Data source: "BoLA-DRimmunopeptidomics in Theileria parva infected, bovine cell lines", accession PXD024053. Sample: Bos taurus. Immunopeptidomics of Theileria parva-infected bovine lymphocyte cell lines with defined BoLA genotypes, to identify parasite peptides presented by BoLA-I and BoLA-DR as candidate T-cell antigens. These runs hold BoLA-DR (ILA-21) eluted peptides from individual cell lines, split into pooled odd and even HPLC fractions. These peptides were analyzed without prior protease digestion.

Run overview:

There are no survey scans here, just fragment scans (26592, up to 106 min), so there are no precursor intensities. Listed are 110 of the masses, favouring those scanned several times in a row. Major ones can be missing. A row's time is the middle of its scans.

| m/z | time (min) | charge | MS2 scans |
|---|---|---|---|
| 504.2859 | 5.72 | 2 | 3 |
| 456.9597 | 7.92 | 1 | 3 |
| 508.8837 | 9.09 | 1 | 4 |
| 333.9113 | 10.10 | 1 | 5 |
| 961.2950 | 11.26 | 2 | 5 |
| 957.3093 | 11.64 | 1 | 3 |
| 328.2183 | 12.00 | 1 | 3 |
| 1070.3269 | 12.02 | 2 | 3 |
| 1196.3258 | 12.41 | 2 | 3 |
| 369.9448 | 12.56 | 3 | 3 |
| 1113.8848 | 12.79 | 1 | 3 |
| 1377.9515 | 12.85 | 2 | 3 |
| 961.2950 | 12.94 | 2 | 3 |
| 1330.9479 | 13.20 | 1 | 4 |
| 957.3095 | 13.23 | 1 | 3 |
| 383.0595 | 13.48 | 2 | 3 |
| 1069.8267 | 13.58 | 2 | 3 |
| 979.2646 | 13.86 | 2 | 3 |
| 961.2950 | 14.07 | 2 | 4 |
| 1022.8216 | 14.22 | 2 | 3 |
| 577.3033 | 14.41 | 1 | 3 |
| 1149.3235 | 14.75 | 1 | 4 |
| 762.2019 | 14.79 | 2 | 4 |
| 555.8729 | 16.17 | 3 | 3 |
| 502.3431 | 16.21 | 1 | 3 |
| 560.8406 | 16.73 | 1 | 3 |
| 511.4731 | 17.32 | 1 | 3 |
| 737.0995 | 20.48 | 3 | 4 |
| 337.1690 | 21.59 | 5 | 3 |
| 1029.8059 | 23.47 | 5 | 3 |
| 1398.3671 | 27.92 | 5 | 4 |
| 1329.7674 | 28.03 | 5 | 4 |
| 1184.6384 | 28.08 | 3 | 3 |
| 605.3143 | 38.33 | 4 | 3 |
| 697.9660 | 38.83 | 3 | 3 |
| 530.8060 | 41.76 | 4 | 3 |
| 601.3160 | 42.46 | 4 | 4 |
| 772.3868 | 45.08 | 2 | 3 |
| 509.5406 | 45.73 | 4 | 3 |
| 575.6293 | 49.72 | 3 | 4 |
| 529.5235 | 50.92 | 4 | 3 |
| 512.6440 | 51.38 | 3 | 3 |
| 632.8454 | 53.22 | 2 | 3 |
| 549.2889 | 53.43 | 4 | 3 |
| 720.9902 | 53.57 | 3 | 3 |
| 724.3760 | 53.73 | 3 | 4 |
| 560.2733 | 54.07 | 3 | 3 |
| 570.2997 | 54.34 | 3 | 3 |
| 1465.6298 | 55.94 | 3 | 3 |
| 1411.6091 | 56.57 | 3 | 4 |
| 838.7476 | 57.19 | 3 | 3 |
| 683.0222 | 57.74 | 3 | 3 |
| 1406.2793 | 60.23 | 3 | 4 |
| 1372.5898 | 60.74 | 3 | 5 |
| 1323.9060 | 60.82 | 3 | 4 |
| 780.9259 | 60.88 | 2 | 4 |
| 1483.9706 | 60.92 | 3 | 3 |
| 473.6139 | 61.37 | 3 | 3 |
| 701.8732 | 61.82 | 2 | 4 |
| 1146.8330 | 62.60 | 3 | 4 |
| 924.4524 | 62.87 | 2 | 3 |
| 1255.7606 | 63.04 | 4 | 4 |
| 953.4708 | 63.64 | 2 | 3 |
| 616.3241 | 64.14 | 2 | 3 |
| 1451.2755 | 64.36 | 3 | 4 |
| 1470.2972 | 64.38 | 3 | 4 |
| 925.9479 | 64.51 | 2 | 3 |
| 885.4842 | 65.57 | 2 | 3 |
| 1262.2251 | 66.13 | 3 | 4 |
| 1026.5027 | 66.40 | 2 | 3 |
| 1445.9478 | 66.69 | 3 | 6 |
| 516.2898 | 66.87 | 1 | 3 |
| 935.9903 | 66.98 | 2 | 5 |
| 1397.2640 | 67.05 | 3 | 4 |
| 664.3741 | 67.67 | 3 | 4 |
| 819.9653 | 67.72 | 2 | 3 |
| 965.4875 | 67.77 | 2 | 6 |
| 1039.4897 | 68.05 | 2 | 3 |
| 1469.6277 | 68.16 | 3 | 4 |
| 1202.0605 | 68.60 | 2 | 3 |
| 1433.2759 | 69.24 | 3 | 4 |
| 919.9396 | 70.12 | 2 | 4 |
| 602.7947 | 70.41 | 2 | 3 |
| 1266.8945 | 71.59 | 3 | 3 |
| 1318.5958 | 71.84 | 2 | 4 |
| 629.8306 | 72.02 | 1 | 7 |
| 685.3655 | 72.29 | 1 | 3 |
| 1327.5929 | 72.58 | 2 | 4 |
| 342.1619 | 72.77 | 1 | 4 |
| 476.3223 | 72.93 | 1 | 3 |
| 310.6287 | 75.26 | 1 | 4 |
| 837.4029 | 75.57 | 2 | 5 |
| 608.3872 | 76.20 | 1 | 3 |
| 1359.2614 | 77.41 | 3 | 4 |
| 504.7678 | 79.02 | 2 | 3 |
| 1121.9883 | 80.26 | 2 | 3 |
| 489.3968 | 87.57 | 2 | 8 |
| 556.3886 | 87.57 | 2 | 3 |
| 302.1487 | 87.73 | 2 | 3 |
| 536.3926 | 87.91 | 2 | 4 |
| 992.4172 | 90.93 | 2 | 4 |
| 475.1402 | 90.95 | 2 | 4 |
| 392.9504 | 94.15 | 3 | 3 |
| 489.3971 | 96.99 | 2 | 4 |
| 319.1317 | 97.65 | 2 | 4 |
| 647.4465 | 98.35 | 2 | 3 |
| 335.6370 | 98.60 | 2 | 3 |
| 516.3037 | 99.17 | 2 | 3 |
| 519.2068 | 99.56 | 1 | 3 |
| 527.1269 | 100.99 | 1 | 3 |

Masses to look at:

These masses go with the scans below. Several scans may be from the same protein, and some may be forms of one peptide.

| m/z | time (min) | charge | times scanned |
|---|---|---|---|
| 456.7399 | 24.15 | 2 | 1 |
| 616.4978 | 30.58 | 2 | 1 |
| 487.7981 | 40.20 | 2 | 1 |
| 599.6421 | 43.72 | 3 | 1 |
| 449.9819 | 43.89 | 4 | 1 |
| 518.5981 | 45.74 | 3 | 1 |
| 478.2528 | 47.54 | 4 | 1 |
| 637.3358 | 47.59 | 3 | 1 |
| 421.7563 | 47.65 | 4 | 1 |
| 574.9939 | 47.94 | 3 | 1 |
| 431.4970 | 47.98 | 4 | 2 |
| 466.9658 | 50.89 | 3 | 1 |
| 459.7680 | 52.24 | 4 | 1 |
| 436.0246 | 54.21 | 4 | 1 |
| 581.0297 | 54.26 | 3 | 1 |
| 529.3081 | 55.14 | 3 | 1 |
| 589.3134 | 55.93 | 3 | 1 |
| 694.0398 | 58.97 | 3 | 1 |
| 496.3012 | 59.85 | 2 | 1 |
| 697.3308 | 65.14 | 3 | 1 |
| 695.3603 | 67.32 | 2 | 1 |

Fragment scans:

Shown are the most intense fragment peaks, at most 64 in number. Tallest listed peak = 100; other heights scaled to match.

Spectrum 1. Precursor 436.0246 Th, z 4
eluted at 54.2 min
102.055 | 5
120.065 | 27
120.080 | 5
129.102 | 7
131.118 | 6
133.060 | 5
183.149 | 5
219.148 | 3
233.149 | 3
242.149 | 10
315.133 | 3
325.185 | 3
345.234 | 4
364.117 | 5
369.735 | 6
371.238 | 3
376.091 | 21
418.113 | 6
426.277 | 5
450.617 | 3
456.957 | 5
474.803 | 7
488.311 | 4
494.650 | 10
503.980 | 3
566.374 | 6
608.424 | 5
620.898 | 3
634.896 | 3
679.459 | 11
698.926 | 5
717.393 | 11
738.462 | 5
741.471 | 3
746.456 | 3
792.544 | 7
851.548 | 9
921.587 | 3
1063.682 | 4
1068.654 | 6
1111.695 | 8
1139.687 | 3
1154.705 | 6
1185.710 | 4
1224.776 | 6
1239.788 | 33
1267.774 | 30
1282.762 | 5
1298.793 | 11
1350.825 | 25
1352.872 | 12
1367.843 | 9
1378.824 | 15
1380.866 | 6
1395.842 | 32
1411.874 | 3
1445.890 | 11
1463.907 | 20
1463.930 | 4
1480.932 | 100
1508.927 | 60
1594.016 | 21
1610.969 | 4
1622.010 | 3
Top candidate: LQKAFEIAKRIPIIT
Confidence: confident, 99%
Ions assigned: y1 = 120.065; y2 = 233.149; b2 = 242.149; b6 = 717.393; b10 = 1185.710; b11 = 1298.793; b12 = 1395.842; b13 = 1508.927; b14 = 1622.010; y1-H2O = 102.055; y14-NH3 = 1610.969; b12-NH3 = 1378.824; b13-NH3²⁺ = 746.456; a12 = 1367.843; a13 = 1480.932; a14 = 1594.016; imm(F) = 120.080

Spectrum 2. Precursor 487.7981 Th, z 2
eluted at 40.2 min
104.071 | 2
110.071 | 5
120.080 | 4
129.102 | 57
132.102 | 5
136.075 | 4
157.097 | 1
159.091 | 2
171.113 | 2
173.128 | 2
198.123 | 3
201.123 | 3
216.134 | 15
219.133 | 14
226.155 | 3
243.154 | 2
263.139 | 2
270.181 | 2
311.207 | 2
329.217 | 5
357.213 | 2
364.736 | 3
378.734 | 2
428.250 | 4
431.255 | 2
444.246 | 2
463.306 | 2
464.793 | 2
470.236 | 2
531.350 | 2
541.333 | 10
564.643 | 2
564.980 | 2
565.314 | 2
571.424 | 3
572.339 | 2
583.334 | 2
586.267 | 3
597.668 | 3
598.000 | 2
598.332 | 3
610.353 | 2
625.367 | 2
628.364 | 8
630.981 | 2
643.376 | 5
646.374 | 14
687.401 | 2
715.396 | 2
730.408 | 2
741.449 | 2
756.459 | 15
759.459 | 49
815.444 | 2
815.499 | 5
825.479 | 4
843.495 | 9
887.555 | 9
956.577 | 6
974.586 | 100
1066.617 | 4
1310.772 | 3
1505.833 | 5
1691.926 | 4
Top candidate: SKLDKALSL
Confidence: confident, 99%
Ions assigned: y1 = 132.102; y2 = 219.133; y5 = 531.350; y6 = 646.374; y7 = 759.459; y8 = 887.555; b2 = 216.134; b3 = 329.217; b4 = 444.246; b5 = 572.339; b6 = 643.376; b7 = 756.459; b7²⁺ = 378.734; b8 = 843.495; y2-H2O = 201.123; y6-H2O = 628.364; y7-H2O = 741.449; b2-H2O = 198.123; b3-H2O = 311.207; b6-H2O = 625.367; b8-H2O = 825.479; a8 = 815.499; precursor = 974.586; internal-KLD = 357.213; internal-LDKA = 428.250

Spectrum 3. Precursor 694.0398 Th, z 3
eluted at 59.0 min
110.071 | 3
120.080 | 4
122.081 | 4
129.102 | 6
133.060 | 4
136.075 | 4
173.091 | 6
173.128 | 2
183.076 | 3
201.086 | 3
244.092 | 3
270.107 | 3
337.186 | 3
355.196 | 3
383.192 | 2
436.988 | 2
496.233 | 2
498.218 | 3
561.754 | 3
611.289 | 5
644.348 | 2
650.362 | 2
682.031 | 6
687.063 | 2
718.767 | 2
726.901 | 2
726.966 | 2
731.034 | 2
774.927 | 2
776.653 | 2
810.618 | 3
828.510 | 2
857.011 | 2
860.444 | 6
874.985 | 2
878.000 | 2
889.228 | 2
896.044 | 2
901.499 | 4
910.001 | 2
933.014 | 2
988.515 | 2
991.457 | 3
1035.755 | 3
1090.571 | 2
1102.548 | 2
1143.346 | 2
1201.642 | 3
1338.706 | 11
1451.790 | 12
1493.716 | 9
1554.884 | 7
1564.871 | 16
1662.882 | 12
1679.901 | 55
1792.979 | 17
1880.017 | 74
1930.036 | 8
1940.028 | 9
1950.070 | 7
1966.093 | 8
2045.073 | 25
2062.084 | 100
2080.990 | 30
Top candidate: EASIDILHSIVKRDIQEN
Confidence: confident, 99%
Ions assigned: y1 = 133.060; y10 = 1201.642; y11 = 1338.706; y12 = 1451.790; y13 = 1564.871; y14 = 1679.901; y15 = 1792.979; y16 = 1880.017; b2 = 201.086; b16²⁺ = 910.001; y2-H2O = 244.092; y14-NH3 = 1662.882; b2-H2O = 183.076; b3-H2O = 270.107; b4-H2O = 383.192; b5-H2O = 498.218; b17-H2O = 1930.036; a2 = 173.091; imm(H) = 110.071

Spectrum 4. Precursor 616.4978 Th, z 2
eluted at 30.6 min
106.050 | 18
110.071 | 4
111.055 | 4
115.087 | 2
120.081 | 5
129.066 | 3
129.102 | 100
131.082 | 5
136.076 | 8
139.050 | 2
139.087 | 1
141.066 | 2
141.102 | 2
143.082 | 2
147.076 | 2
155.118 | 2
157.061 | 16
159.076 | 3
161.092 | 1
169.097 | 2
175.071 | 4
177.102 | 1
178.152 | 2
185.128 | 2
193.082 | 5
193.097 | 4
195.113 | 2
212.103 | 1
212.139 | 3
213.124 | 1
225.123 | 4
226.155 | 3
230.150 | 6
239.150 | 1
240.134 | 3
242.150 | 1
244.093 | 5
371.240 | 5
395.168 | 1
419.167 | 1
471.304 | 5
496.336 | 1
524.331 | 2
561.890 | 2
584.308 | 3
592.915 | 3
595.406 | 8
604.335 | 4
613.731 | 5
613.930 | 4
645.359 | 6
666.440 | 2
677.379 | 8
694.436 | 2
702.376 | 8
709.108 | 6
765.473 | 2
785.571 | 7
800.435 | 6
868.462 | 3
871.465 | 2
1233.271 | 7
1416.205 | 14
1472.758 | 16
Top candidate: none found

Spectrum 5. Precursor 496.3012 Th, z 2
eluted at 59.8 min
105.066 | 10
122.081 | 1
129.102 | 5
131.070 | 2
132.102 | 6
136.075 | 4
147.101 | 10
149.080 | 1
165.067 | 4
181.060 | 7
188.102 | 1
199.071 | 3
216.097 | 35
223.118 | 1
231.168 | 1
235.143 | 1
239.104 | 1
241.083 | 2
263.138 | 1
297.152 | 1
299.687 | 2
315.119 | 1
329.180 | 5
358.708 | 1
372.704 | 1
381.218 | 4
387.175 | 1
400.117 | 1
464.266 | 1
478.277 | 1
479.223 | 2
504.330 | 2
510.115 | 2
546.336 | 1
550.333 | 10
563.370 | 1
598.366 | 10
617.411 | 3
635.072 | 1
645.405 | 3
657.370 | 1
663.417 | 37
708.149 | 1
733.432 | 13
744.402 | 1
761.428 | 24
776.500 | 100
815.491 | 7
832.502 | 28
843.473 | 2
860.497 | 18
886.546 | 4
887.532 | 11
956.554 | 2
Top candidate: SQLLRYVL
Confidence: probable, 90%
Ions assigned: y1 = 132.102; y2 = 231.168; y4 = 550.333; y5 = 663.417; y6 = 776.500; b2 = 216.097; b3 = 329.180; b5 = 598.366; b5²⁺ = 299.687; b6 = 761.428; b6²⁺ = 381.218; b7 = 860.497; y7-NH3 = 887.532; b2-NH3 = 199.071; b6-NH3 = 744.402; b6-NH3²⁺ = 372.704; b7-NH3 = 843.473; a2 = 188.102; a6 = 733.432; a7 = 832.502; internal-YV-CO = 235.143; internal-YV = 263.138; internal-LLRY = 546.336; imm(Y) = 136.075

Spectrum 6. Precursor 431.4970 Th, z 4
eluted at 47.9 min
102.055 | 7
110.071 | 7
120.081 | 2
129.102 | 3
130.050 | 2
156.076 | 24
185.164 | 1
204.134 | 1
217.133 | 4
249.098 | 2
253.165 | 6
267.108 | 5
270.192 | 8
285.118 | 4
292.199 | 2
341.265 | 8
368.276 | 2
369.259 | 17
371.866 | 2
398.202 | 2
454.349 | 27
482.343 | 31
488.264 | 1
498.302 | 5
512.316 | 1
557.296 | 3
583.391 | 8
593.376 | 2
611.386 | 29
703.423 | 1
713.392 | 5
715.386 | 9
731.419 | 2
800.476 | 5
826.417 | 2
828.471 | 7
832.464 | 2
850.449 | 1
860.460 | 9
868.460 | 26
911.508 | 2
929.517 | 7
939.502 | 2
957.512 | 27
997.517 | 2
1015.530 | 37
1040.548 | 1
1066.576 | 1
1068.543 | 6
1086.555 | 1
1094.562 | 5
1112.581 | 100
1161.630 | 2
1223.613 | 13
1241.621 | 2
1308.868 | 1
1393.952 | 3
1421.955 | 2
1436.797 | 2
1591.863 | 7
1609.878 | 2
Top candidate: IRVIEPFSRVQIEH
Confidence: confident, 99%
Ions assigned: y1 = 156.076; y2 = 285.118; y3 = 398.202; y7 = 868.460; y8 = 1015.530; y9 = 1112.581; y10 = 1241.621; y13 = 1609.878; b2 = 270.192; b3 = 369.259; b4 = 482.343; b5 = 611.386; y2-H2O = 267.108; y7-H2O = 850.449; y8-H2O = 997.517; y9-H2O = 1094.562; y10-H2O = 1223.613; y13-H2O = 1591.863; b2-NH3 = 253.165; b5-H2O = 593.376; a3 = 341.265; a4 = 454.349; a5 = 583.391; internal-RVIE = 498.302; internal-PFSRVQ = 715.386; imm(E) = 102.055; imm(H) = 110.071; imm(F) = 120.081

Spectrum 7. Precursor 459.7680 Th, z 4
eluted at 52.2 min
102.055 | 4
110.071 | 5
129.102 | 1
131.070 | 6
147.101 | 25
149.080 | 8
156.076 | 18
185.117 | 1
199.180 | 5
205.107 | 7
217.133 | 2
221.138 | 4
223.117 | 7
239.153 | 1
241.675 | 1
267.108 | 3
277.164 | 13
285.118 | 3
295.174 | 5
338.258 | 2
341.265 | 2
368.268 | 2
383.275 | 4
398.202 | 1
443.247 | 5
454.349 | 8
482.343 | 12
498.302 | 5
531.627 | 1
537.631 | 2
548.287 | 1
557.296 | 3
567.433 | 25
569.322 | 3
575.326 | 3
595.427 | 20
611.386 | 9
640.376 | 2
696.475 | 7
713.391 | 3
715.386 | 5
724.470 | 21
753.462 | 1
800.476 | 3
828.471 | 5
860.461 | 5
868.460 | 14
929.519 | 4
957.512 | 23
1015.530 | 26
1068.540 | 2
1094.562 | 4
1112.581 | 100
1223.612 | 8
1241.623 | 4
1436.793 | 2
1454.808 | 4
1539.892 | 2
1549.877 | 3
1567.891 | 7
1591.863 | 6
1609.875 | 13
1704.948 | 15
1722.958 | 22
Relative to scan 6, this peptide measures about 113.08 Da heavier. Shared peaks include scan 6's y1, y2, y3, y7, y8, y9, y10 and y13. Moved by the same mass: scan 6's b2 to 383.275 (b3 here), b3 to 482.343 (b4 here), b4 to 595.427 (b5 here), b5 to 724.470 (b6 here).
Top candidate: LIRVIEPFSRVQIEH
Confidence: confident, 99%
Ions assigned: y1 = 156.076; y2 = 285.118; y3 = 398.202; y7 = 868.460; y8 = 1015.530; y9 = 1112.581; y10 = 1241.623; y13 = 1609.875; y14 = 1722.958; b3 = 383.275; b4 = 482.343; b4²⁺ = 241.675; b5 = 595.427; b6 = 724.470; y2-H2O = 267.108; y9-H2O = 1094.562; y10-H2O = 1223.612; y13-H2O = 1591.863; y14-H2O = 1704.948; a2 = 199.180; a4 = 454.349; a5 = 567.433; a6 = 696.475; internal-RVIE = 498.302; internal-PFSRVQ = 715.386; imm(E) = 102.055; imm(H) = 110.071

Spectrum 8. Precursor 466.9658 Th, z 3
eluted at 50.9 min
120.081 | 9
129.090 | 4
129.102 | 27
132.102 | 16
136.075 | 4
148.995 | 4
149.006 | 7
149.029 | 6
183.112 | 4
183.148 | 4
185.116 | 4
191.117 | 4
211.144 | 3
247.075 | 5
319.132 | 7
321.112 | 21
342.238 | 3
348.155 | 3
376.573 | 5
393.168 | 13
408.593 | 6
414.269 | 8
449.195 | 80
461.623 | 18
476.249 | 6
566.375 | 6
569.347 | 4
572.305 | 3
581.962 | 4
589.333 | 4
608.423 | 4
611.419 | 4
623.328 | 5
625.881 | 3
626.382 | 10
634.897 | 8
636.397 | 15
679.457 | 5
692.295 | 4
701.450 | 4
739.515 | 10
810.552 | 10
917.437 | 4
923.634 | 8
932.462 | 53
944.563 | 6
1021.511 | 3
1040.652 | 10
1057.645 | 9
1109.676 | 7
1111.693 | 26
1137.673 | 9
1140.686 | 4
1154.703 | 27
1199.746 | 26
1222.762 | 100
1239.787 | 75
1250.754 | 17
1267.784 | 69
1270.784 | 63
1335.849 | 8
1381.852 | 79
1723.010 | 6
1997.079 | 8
Top candidate: KAFEIAKRIPII
Confidence: confident, 99%
Ions assigned: y1 = 132.102; y3 = 342.238; y5 = 611.419; y6 = 739.515; y7 = 810.552; y8 = 923.634; y10 = 1199.746; y11 = 1270.784; b4 = 476.249; b5 = 589.333; b8 = 944.563; b9 = 1057.645; b10 = 1154.703; b11 = 1267.784; b2-NH3 = 183.112; b5-NH3 = 572.305; b10-NH3 = 1137.673; b11-NH3 = 1250.754; b11-NH3²⁺ = 625.881; a11 = 1239.787; internal-AFE = 348.155; imm(F) = 120.081

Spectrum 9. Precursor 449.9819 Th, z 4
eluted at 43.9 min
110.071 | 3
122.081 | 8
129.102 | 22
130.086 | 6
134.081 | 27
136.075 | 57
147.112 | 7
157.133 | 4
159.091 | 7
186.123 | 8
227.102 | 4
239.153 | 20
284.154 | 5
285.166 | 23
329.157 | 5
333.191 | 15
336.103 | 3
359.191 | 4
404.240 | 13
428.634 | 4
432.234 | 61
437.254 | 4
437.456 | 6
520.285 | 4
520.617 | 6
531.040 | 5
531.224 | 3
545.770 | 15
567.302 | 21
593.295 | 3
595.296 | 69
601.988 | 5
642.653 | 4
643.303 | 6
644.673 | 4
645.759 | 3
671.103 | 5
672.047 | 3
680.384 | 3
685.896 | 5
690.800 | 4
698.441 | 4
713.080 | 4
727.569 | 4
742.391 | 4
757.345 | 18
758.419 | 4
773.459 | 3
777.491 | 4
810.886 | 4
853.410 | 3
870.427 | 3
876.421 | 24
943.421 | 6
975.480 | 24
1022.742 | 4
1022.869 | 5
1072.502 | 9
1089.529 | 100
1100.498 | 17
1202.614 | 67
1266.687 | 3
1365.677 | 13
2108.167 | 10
Top candidate: RQFYINVEREEWK
Confidence: confident, 99%
Ions assigned: y1 = 147.112; y2 = 333.191; y6 = 876.421; y7 = 975.480; y8 = 1089.529; y9 = 1202.614; y10 = 1365.677; b2 = 285.166; b3 = 432.234; b4 = 595.296; y1-H2O = 129.102; y1-NH3 = 130.086; y8-NH3 = 1072.502; y9-NH3²⁺ = 593.295; b2-H2O²⁺ = 134.081; a3 = 404.240; a4 = 567.302; imm(Y) = 136.075; imm(W) = 159.091

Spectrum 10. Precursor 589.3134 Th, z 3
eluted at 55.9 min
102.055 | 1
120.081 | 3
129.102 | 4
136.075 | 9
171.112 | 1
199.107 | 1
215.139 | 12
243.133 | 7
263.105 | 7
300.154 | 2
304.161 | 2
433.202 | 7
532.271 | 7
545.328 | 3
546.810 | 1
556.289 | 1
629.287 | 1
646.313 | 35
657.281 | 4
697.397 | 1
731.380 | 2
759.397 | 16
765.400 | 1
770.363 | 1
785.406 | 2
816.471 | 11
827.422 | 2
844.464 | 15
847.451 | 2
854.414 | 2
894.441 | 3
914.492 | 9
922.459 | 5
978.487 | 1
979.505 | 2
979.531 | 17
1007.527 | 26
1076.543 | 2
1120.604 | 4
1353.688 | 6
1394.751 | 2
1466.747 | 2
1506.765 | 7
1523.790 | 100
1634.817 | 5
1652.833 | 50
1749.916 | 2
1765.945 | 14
Top candidate: LEGIRQFYINVERE
Confidence: confident, 99%
Ions assigned: y2 = 304.161; y3 = 433.202; y4 = 532.271; y5 = 646.313; y6 = 759.397; y7 = 922.459; y10 = 1353.688; y12 = 1523.790; y13 = 1652.833; b2 = 243.133; b3 = 300.154; b6 = 697.397; b7 = 844.464; b8 = 1007.527; b9 = 1120.604; y5-NH3 = 629.287; y12-NH3 = 1506.765; y13-H2O = 1634.817; a2 = 215.139; a7 = 816.471; a8 = 979.531; internal-GI = 171.112; imm(E) = 102.055; imm(F) = 120.081; imm(Y) = 136.075

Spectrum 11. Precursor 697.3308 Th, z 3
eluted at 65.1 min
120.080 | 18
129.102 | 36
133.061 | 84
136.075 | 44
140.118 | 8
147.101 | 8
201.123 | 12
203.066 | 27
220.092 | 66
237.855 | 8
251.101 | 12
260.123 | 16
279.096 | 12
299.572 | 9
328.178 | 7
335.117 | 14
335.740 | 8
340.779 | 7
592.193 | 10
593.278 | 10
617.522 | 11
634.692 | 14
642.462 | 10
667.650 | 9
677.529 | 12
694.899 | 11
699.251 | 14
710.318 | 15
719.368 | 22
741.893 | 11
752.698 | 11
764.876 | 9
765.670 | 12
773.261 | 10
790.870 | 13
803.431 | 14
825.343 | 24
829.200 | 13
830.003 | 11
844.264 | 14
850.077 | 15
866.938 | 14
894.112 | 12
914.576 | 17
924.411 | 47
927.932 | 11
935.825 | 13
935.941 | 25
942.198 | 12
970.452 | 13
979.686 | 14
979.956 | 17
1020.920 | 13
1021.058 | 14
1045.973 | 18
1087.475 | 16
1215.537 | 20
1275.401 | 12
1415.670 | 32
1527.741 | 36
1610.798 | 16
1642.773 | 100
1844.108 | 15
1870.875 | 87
Top candidate: DYTKAMDVYQKALDLDSN
Confidence: confident, 99%
Ions assigned: y1 = 133.061; y2 = 220.092; y3 = 335.117; b2 = 279.096; b6 = 710.318; b7 = 825.343; b8 = 924.411; b9 = 1087.475; b10 = 1215.537; b13 = 1527.741; b14 = 1642.773; b16 = 1870.875; b16²⁺ = 935.941; y2-NH3 = 203.066; b17-H2O²⁺ = 970.452; a2 = 251.101; imm(Y) = 136.075

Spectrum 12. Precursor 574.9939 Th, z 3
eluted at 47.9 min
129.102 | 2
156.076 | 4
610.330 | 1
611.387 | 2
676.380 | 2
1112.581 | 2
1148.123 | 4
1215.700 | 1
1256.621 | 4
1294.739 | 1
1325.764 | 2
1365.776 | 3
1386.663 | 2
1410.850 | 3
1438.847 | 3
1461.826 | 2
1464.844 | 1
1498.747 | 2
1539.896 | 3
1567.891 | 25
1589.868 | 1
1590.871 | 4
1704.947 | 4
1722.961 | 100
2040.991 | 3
Same neutral mass as scan 6, in a different charge state and at about the same time. The peaks in common include scan 6's b5, y1 and y9.
Top candidate: IRVIEPFSRVQIEH
Confidence: probable, 90%
Ions assigned: y1 = 156.076; y9 = 1112.581; b5 = 611.387; b11 = 1325.764; b12 = 1438.847; b13 = 1567.891; a12 = 1410.850; a13 = 1539.896; precursor = 1722.961

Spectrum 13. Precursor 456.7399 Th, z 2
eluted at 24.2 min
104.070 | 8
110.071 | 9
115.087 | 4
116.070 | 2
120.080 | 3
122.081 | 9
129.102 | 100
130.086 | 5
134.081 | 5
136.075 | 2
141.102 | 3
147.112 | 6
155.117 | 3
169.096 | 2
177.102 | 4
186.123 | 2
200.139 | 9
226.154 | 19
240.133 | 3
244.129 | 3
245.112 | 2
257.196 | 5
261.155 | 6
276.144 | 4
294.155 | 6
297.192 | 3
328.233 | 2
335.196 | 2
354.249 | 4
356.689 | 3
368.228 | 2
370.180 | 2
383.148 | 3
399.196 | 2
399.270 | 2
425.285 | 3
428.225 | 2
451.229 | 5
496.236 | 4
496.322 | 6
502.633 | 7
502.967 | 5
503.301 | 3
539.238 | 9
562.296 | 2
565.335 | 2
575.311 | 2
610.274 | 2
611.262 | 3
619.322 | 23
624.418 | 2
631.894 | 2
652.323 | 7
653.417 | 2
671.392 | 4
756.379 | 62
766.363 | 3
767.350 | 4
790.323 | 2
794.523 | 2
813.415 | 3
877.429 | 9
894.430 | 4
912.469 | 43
Top candidate: GVHGGMINK
Confidence: confident, 98%
Ions assigned: y1 = 147.112; y2 = 261.155; y5 = 562.296; y6 = 619.322; y7 = 756.379; y8²⁺ = 428.225; b3 = 294.155; b6 = 539.238; b7 = 652.323; b8 = 766.363; y1-NH3 = 130.086; y2-NH3 = 244.129; y7-NH3²⁺ = 370.180; b3-H2O = 276.144; a2 = 129.102; precursor = 912.469; internal-HGGM = 383.148; imm(H) = 110.071

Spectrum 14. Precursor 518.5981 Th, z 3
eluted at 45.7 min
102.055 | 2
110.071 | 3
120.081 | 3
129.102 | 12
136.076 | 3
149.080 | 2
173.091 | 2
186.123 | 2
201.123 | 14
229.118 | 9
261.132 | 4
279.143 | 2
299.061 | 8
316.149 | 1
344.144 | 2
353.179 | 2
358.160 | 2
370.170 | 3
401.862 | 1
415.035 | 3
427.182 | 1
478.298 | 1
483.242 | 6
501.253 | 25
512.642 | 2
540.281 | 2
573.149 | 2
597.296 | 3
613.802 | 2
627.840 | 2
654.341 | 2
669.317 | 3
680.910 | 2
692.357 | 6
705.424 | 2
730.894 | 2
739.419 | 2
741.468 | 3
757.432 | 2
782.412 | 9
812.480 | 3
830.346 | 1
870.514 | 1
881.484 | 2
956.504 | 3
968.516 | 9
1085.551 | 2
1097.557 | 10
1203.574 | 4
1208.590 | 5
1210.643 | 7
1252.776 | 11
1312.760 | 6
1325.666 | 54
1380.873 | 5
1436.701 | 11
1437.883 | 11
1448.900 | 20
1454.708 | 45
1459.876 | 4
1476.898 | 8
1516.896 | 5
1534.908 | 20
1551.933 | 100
Top candidate: VEDLESVGKGAVHDV
Confidence: confident, 99%
Ions assigned: y3 = 370.170; y5 = 540.281; y6 = 597.296; y8 = 782.412; y9 = 881.484; y10 = 968.516; y11 = 1097.557; y12 = 1210.643; y13 = 1325.666; y14 = 1454.708; b2 = 229.118; b3 = 344.144; b11 = 1085.551; b14 = 1436.701; y13-H2O²⁺ = 654.341; a2 = 201.123; a3 = 316.149; internal-EDL = 358.160; imm(E) = 102.055; imm(H) = 110.071

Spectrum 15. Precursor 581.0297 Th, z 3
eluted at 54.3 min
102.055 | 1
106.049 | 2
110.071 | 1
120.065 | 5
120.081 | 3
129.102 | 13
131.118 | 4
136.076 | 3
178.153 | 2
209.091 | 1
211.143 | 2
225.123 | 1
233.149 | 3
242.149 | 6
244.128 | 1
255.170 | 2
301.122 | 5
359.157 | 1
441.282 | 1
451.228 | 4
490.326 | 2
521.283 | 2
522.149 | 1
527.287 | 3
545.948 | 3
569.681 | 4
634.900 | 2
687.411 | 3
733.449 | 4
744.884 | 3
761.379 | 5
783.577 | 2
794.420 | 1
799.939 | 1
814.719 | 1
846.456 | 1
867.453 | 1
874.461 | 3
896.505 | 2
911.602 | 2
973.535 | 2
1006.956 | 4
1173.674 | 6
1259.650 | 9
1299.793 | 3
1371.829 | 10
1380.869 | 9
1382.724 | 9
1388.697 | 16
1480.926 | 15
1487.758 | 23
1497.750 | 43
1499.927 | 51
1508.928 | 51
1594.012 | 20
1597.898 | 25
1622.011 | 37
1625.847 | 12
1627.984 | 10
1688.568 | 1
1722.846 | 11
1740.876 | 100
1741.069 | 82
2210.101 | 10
The same neutral mass as scan 1, in a different charge state and at about the same time. Recurring here: that scan's b2, b13, b14, y1 and y2.
Top candidate: LQKAFEIAKRIPIIT
Confidence: confident, 99%
Ions assigned: y1 = 120.065; y2 = 233.149; y8 = 911.602; y12 = 1371.829; y13 = 1499.927; y14 = 1627.984; b2 = 242.149; b4 = 441.282; b13 = 1508.928; b14 = 1622.011; y1-H2O = 102.055; b2-NH3 = 225.123; a13 = 1480.926; a14 = 1594.012; precursor = 1741.069; imm(F) = 120.081

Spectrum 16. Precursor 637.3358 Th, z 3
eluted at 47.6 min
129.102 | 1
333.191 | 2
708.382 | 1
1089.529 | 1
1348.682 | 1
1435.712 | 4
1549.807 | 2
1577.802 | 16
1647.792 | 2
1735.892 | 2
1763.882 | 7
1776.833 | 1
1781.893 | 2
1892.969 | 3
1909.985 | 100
Relative to scan 9, the neutral mass is about 113.09 Da heavier. Recurring here: scan 9's y2 and y8. Moved by the same mass: that scan's b4 to 708.382 (b5 here).
Top candidate: IRQFYINVEREEWK
Confidence: probable, 90%
Ions assigned: y2 = 333.191; y8 = 1089.529; b5 = 708.382; b12 = 1577.802; b13 = 1763.882; y1-H2O = 129.102; a12 = 1549.807; a13 = 1735.892; precursor = 1909.985

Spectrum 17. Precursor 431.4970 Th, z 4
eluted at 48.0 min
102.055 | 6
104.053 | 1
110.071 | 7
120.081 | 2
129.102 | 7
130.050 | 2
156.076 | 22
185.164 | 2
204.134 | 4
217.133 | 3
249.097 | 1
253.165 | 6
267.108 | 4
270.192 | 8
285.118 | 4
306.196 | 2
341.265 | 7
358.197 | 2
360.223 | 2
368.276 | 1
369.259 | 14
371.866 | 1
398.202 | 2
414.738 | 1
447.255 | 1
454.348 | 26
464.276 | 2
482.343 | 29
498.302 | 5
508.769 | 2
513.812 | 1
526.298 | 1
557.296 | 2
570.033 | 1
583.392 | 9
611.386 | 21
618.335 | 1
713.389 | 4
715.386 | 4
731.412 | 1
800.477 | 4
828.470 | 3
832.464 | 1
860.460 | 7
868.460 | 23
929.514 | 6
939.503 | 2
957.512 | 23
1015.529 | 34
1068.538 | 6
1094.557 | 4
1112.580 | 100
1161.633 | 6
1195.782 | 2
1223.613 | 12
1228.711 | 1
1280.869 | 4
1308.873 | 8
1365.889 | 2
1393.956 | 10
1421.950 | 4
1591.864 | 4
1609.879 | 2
Same precursor as scan 6 and at about the same time. Recurring here: that scan's b5, y1, y2, y3, y7, y8, y9 and y13.
Top candidate: IRVIEPFSRVQIEH
Confidence: confident, 99%
Ions assigned: y1 = 156.076; y2 = 285.118; y3 = 398.202; y7 = 868.460; y8 = 1015.529; y9 = 1112.580; y13 = 1609.879; b2 = 270.192; b3 = 369.259; b4 = 482.343; b5 = 611.386; b5²⁺ = 306.196; y2-H2O = 267.108; y10-H2O = 1223.613; y13-H2O = 1591.864; b2-NH3 = 253.165; a3 = 341.265; a4 = 454.348; a5 = 583.392; internal-RVIE = 498.302; internal-PFSRVQ = 715.386; imm(E) = 102.055; imm(H) = 110.071; imm(F) = 120.081

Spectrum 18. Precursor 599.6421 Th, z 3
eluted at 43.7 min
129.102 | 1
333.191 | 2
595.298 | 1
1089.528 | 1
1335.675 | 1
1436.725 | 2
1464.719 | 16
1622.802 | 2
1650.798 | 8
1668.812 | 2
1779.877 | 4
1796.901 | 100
The same neutral mass as scan 9, at another charge and at about the same time. Shared peaks include scan 9's b4, y2 and y8.
Top candidate: RQFYINVEREEWK
Confidence: probable, 90%
Ions assigned: y2 = 333.191; y8 = 1089.528; b4 = 595.298; b10 = 1335.675; b11 = 1464.719; b12 = 1650.798; y1-H2O = 129.102; y12-H2O = 1622.802; a11 = 1436.725; precursor = 1796.901

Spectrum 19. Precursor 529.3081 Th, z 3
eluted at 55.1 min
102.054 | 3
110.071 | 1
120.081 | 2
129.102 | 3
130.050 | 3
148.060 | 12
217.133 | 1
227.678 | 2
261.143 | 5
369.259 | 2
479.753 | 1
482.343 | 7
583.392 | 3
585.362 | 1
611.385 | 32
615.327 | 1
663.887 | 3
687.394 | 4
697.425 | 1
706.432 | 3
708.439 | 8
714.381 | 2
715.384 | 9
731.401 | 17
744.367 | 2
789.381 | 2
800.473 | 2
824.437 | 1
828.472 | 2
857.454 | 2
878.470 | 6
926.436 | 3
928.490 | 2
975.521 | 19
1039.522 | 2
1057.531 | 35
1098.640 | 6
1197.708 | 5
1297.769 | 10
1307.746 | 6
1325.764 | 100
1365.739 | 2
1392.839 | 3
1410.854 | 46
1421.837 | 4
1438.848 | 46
Against scan 6, the neutral mass is about 137.06 Da lighter. Shared peaks include that scan's b3, b4 and b5. Moved by the same mass: that scan's y2 to 148.060 (y1 here), y3 to 261.143 (y2 here), y7 to 731.401 (y6 here), y8 to 878.470 (y7 here), y9 to 975.521 (y8 here).
Top candidate: IRVIEPFSRVQIE
Confidence: confident, 99%
Ions assigned: y1 = 148.060; y2 = 261.143; y6 = 731.401; y7 = 878.470; y8 = 975.521; b3 = 369.259; b4 = 482.343; b5 = 611.385; b6 = 708.439; b9 = 1098.640; b10 = 1197.708; b11 = 1325.764; b12 = 1438.848; y1-H2O = 130.050; y6-NH3 = 714.381; y8-NH3²⁺ = 479.753; b11-H2O = 1307.746; a5 = 583.392; a11 = 1297.769; a12 = 1410.854; internal-PFSRVQ = 715.384; imm(E) = 102.054; imm(F) = 120.081

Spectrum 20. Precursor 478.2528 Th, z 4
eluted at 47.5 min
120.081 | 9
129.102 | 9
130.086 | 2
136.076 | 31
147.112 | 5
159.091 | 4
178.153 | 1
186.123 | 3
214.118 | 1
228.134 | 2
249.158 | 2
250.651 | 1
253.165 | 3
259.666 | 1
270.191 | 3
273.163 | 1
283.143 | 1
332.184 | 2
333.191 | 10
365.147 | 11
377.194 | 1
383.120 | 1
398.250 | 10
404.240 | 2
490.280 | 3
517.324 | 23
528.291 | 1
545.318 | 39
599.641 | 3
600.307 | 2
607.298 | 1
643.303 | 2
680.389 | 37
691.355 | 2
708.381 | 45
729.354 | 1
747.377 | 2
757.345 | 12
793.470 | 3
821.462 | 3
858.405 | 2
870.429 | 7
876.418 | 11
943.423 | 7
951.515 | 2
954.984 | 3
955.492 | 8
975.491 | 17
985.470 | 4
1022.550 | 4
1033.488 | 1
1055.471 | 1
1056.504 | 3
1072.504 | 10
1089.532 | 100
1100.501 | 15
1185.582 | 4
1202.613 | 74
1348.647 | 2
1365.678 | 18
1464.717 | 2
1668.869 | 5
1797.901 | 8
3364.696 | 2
The same neutral mass as scan 16, in a different charge state and at about the same time. Shared peaks include that scan's b5, y2 and y8.
Top candidate: IRQFYINVEREEWK
Confidence: confident, 99%
Ions assigned: y1 = 147.112; y2 = 333.191; y5 = 747.377; y6 = 876.418; y7 = 975.491; y8 = 1089.532; y9 = 1202.613; y10 = 1365.678; y13³⁺ = 599.641; b2 = 270.191; b3 = 398.250; b4 = 545.318; b4²⁺ = 273.163; b5 = 708.381; b6 = 821.462; y1-H2O = 129.102; y1-NH3 = 130.086; y6-H2O = 858.405; y8-NH3 = 1072.504; y9-NH3 = 1185.582; y10-NH3 = 1348.647; b2-NH3 = 253.165; b4-NH3 = 528.291; b5-NH3 = 691.355; a4 = 517.324; a5 = 680.389; a6 = 793.470; precursor²⁺ = 955.492; internal-NV-CO = 186.123; internal-NV = 214.118; internal-IN = 228.134; imm(F) = 120.081; imm(Y) = 136.076; imm(W) = 159.091

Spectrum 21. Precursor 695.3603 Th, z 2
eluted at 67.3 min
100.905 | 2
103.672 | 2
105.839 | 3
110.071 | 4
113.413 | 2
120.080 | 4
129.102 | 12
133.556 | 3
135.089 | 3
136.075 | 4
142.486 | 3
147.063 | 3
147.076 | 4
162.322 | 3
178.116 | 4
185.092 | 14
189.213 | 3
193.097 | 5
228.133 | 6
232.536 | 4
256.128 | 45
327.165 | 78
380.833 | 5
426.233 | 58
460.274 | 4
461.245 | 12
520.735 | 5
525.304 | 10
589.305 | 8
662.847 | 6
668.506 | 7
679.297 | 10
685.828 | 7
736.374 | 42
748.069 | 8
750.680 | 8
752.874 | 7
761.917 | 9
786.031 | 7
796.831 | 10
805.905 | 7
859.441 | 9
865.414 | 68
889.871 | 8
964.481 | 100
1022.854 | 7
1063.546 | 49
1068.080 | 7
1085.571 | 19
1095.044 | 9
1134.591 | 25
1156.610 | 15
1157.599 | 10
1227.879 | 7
Top candidate: (+42.01)-AAAAVVEFQRAQS
Confidence: confident, 99%
Ions assigned: y4 = 461.245; y5 = 589.305; y6 = 736.374; y7 = 865.414; y8 = 964.481; y9 = 1063.546; y10 = 1134.591; b2 = 185.092; b3 = 256.128; b4 = 327.165; b5 = 426.233; b6 = 525.304; b10 = 1085.571; b11 = 1156.610; a3 = 228.133; imm(F) = 120.080

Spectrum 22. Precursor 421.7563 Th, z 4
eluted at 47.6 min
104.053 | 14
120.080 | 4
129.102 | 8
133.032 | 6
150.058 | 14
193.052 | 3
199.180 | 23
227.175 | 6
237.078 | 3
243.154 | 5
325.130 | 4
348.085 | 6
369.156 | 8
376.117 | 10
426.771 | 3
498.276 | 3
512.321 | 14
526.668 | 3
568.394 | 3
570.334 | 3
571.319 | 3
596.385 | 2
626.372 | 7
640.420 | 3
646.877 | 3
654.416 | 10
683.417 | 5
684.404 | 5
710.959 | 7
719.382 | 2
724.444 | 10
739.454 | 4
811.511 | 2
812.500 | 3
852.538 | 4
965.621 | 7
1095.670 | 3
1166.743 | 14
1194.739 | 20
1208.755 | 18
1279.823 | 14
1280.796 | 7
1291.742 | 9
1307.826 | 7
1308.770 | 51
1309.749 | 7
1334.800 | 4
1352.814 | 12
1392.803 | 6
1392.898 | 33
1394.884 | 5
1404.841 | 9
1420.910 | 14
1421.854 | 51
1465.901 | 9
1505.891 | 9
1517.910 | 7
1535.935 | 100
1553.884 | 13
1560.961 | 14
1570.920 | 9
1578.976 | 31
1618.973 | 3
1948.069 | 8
Top candidate: LLNRVQKLSRVINM
Confidence: confident, 99%
Ions assigned: y1 = 150.058; y6 = 719.382; y13 = 1570.920; b2 = 227.175; b5 = 596.385; b6 = 724.444; b7 = 852.538; b7²⁺ = 426.771; b8 = 965.621; b10 = 1208.755; b11 = 1307.826; b11²⁺ = 654.416; b12 = 1420.910; b12²⁺ = 710.959; b13³⁺ = 512.321; y13-NH3 = 1553.884; b13-NH3 = 1517.910; a2 = 199.180; a5 = 568.394; a11 = 1279.823; internal-NRVQ = 498.276; imm(M) = 104.053

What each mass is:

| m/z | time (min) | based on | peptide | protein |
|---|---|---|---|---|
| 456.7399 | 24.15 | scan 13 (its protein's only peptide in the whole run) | GVHGGMINK | PFN1 (rests on one peptide) |
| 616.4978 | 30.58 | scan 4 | unknown | - |
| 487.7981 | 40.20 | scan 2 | SKLDKALSL | TNRC18 |
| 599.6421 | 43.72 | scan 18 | RQFYINVEREEWK | EIF4A1 |
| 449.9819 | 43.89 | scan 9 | RQFYINVEREEWK | EIF4A1 |
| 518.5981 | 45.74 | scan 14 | VEDLESVGKGAVHDV | DCD of Homo sapiens, a contaminant |
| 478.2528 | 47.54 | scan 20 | IRQFYINVEREEWK | EIF4A1 |
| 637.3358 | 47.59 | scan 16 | IRQFYINVEREEWK | EIF4A1 |
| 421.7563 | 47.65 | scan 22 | LLNRVQKLSRVINM | PSMD6 |
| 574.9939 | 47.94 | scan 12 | IRVIEPFSRVQIEH | PSMD11 |
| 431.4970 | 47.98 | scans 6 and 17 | IRVIEPFSRVQIEH | PSMD11 |
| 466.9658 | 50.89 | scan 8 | KAFEIAKRIPII | MFAP3 |
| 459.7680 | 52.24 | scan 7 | LIRVIEPFSRVQIEH | PSMD11 |
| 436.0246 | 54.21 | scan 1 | LQKAFEIAKRIPIIT | MFAP3 |
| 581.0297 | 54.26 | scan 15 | LQKAFEIAKRIPIIT | MFAP3 |
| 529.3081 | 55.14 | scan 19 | IRVIEPFSRVQIE | PSMD11 |
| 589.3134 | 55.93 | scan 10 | LEGIRQFYINVERE | EIF4A1 |
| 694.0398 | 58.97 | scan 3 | EASIDILHSIVKRDIQEN | PSMD11 |
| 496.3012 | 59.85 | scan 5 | SQLLRYVL | MCM3 |
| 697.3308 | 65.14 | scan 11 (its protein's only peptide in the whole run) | DYTKAMDVYQKALDLDSN | STIP1 (rests on one peptide) |
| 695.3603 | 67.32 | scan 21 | (+42.01)-AAAAVVEFQRAQS | PSMD11 |

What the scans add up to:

- Scans 1, 8 and 15: 2 peptides of Microfibril-associated glycoprotein 3 (MFAP3, Q28103). These scans cover residues 9-23 of its 175 residues.
- Scans 3, 6, 7, 12, 17, 19 and 21: 5 peptides of 26S proteasome non-ATPase regulatory subunit 11 (PSMD11, Q2KI42). These scans cover residues 2-14, 21-38 and 335-349 of its 422 residues.
- Scans 9, 10, 16, 18 and 20: 3 peptides of Eukaryotic initiation factor 4A-I (EIF4A1, Q3SZ54). These scans cover residues 243-259 of its 406 residues.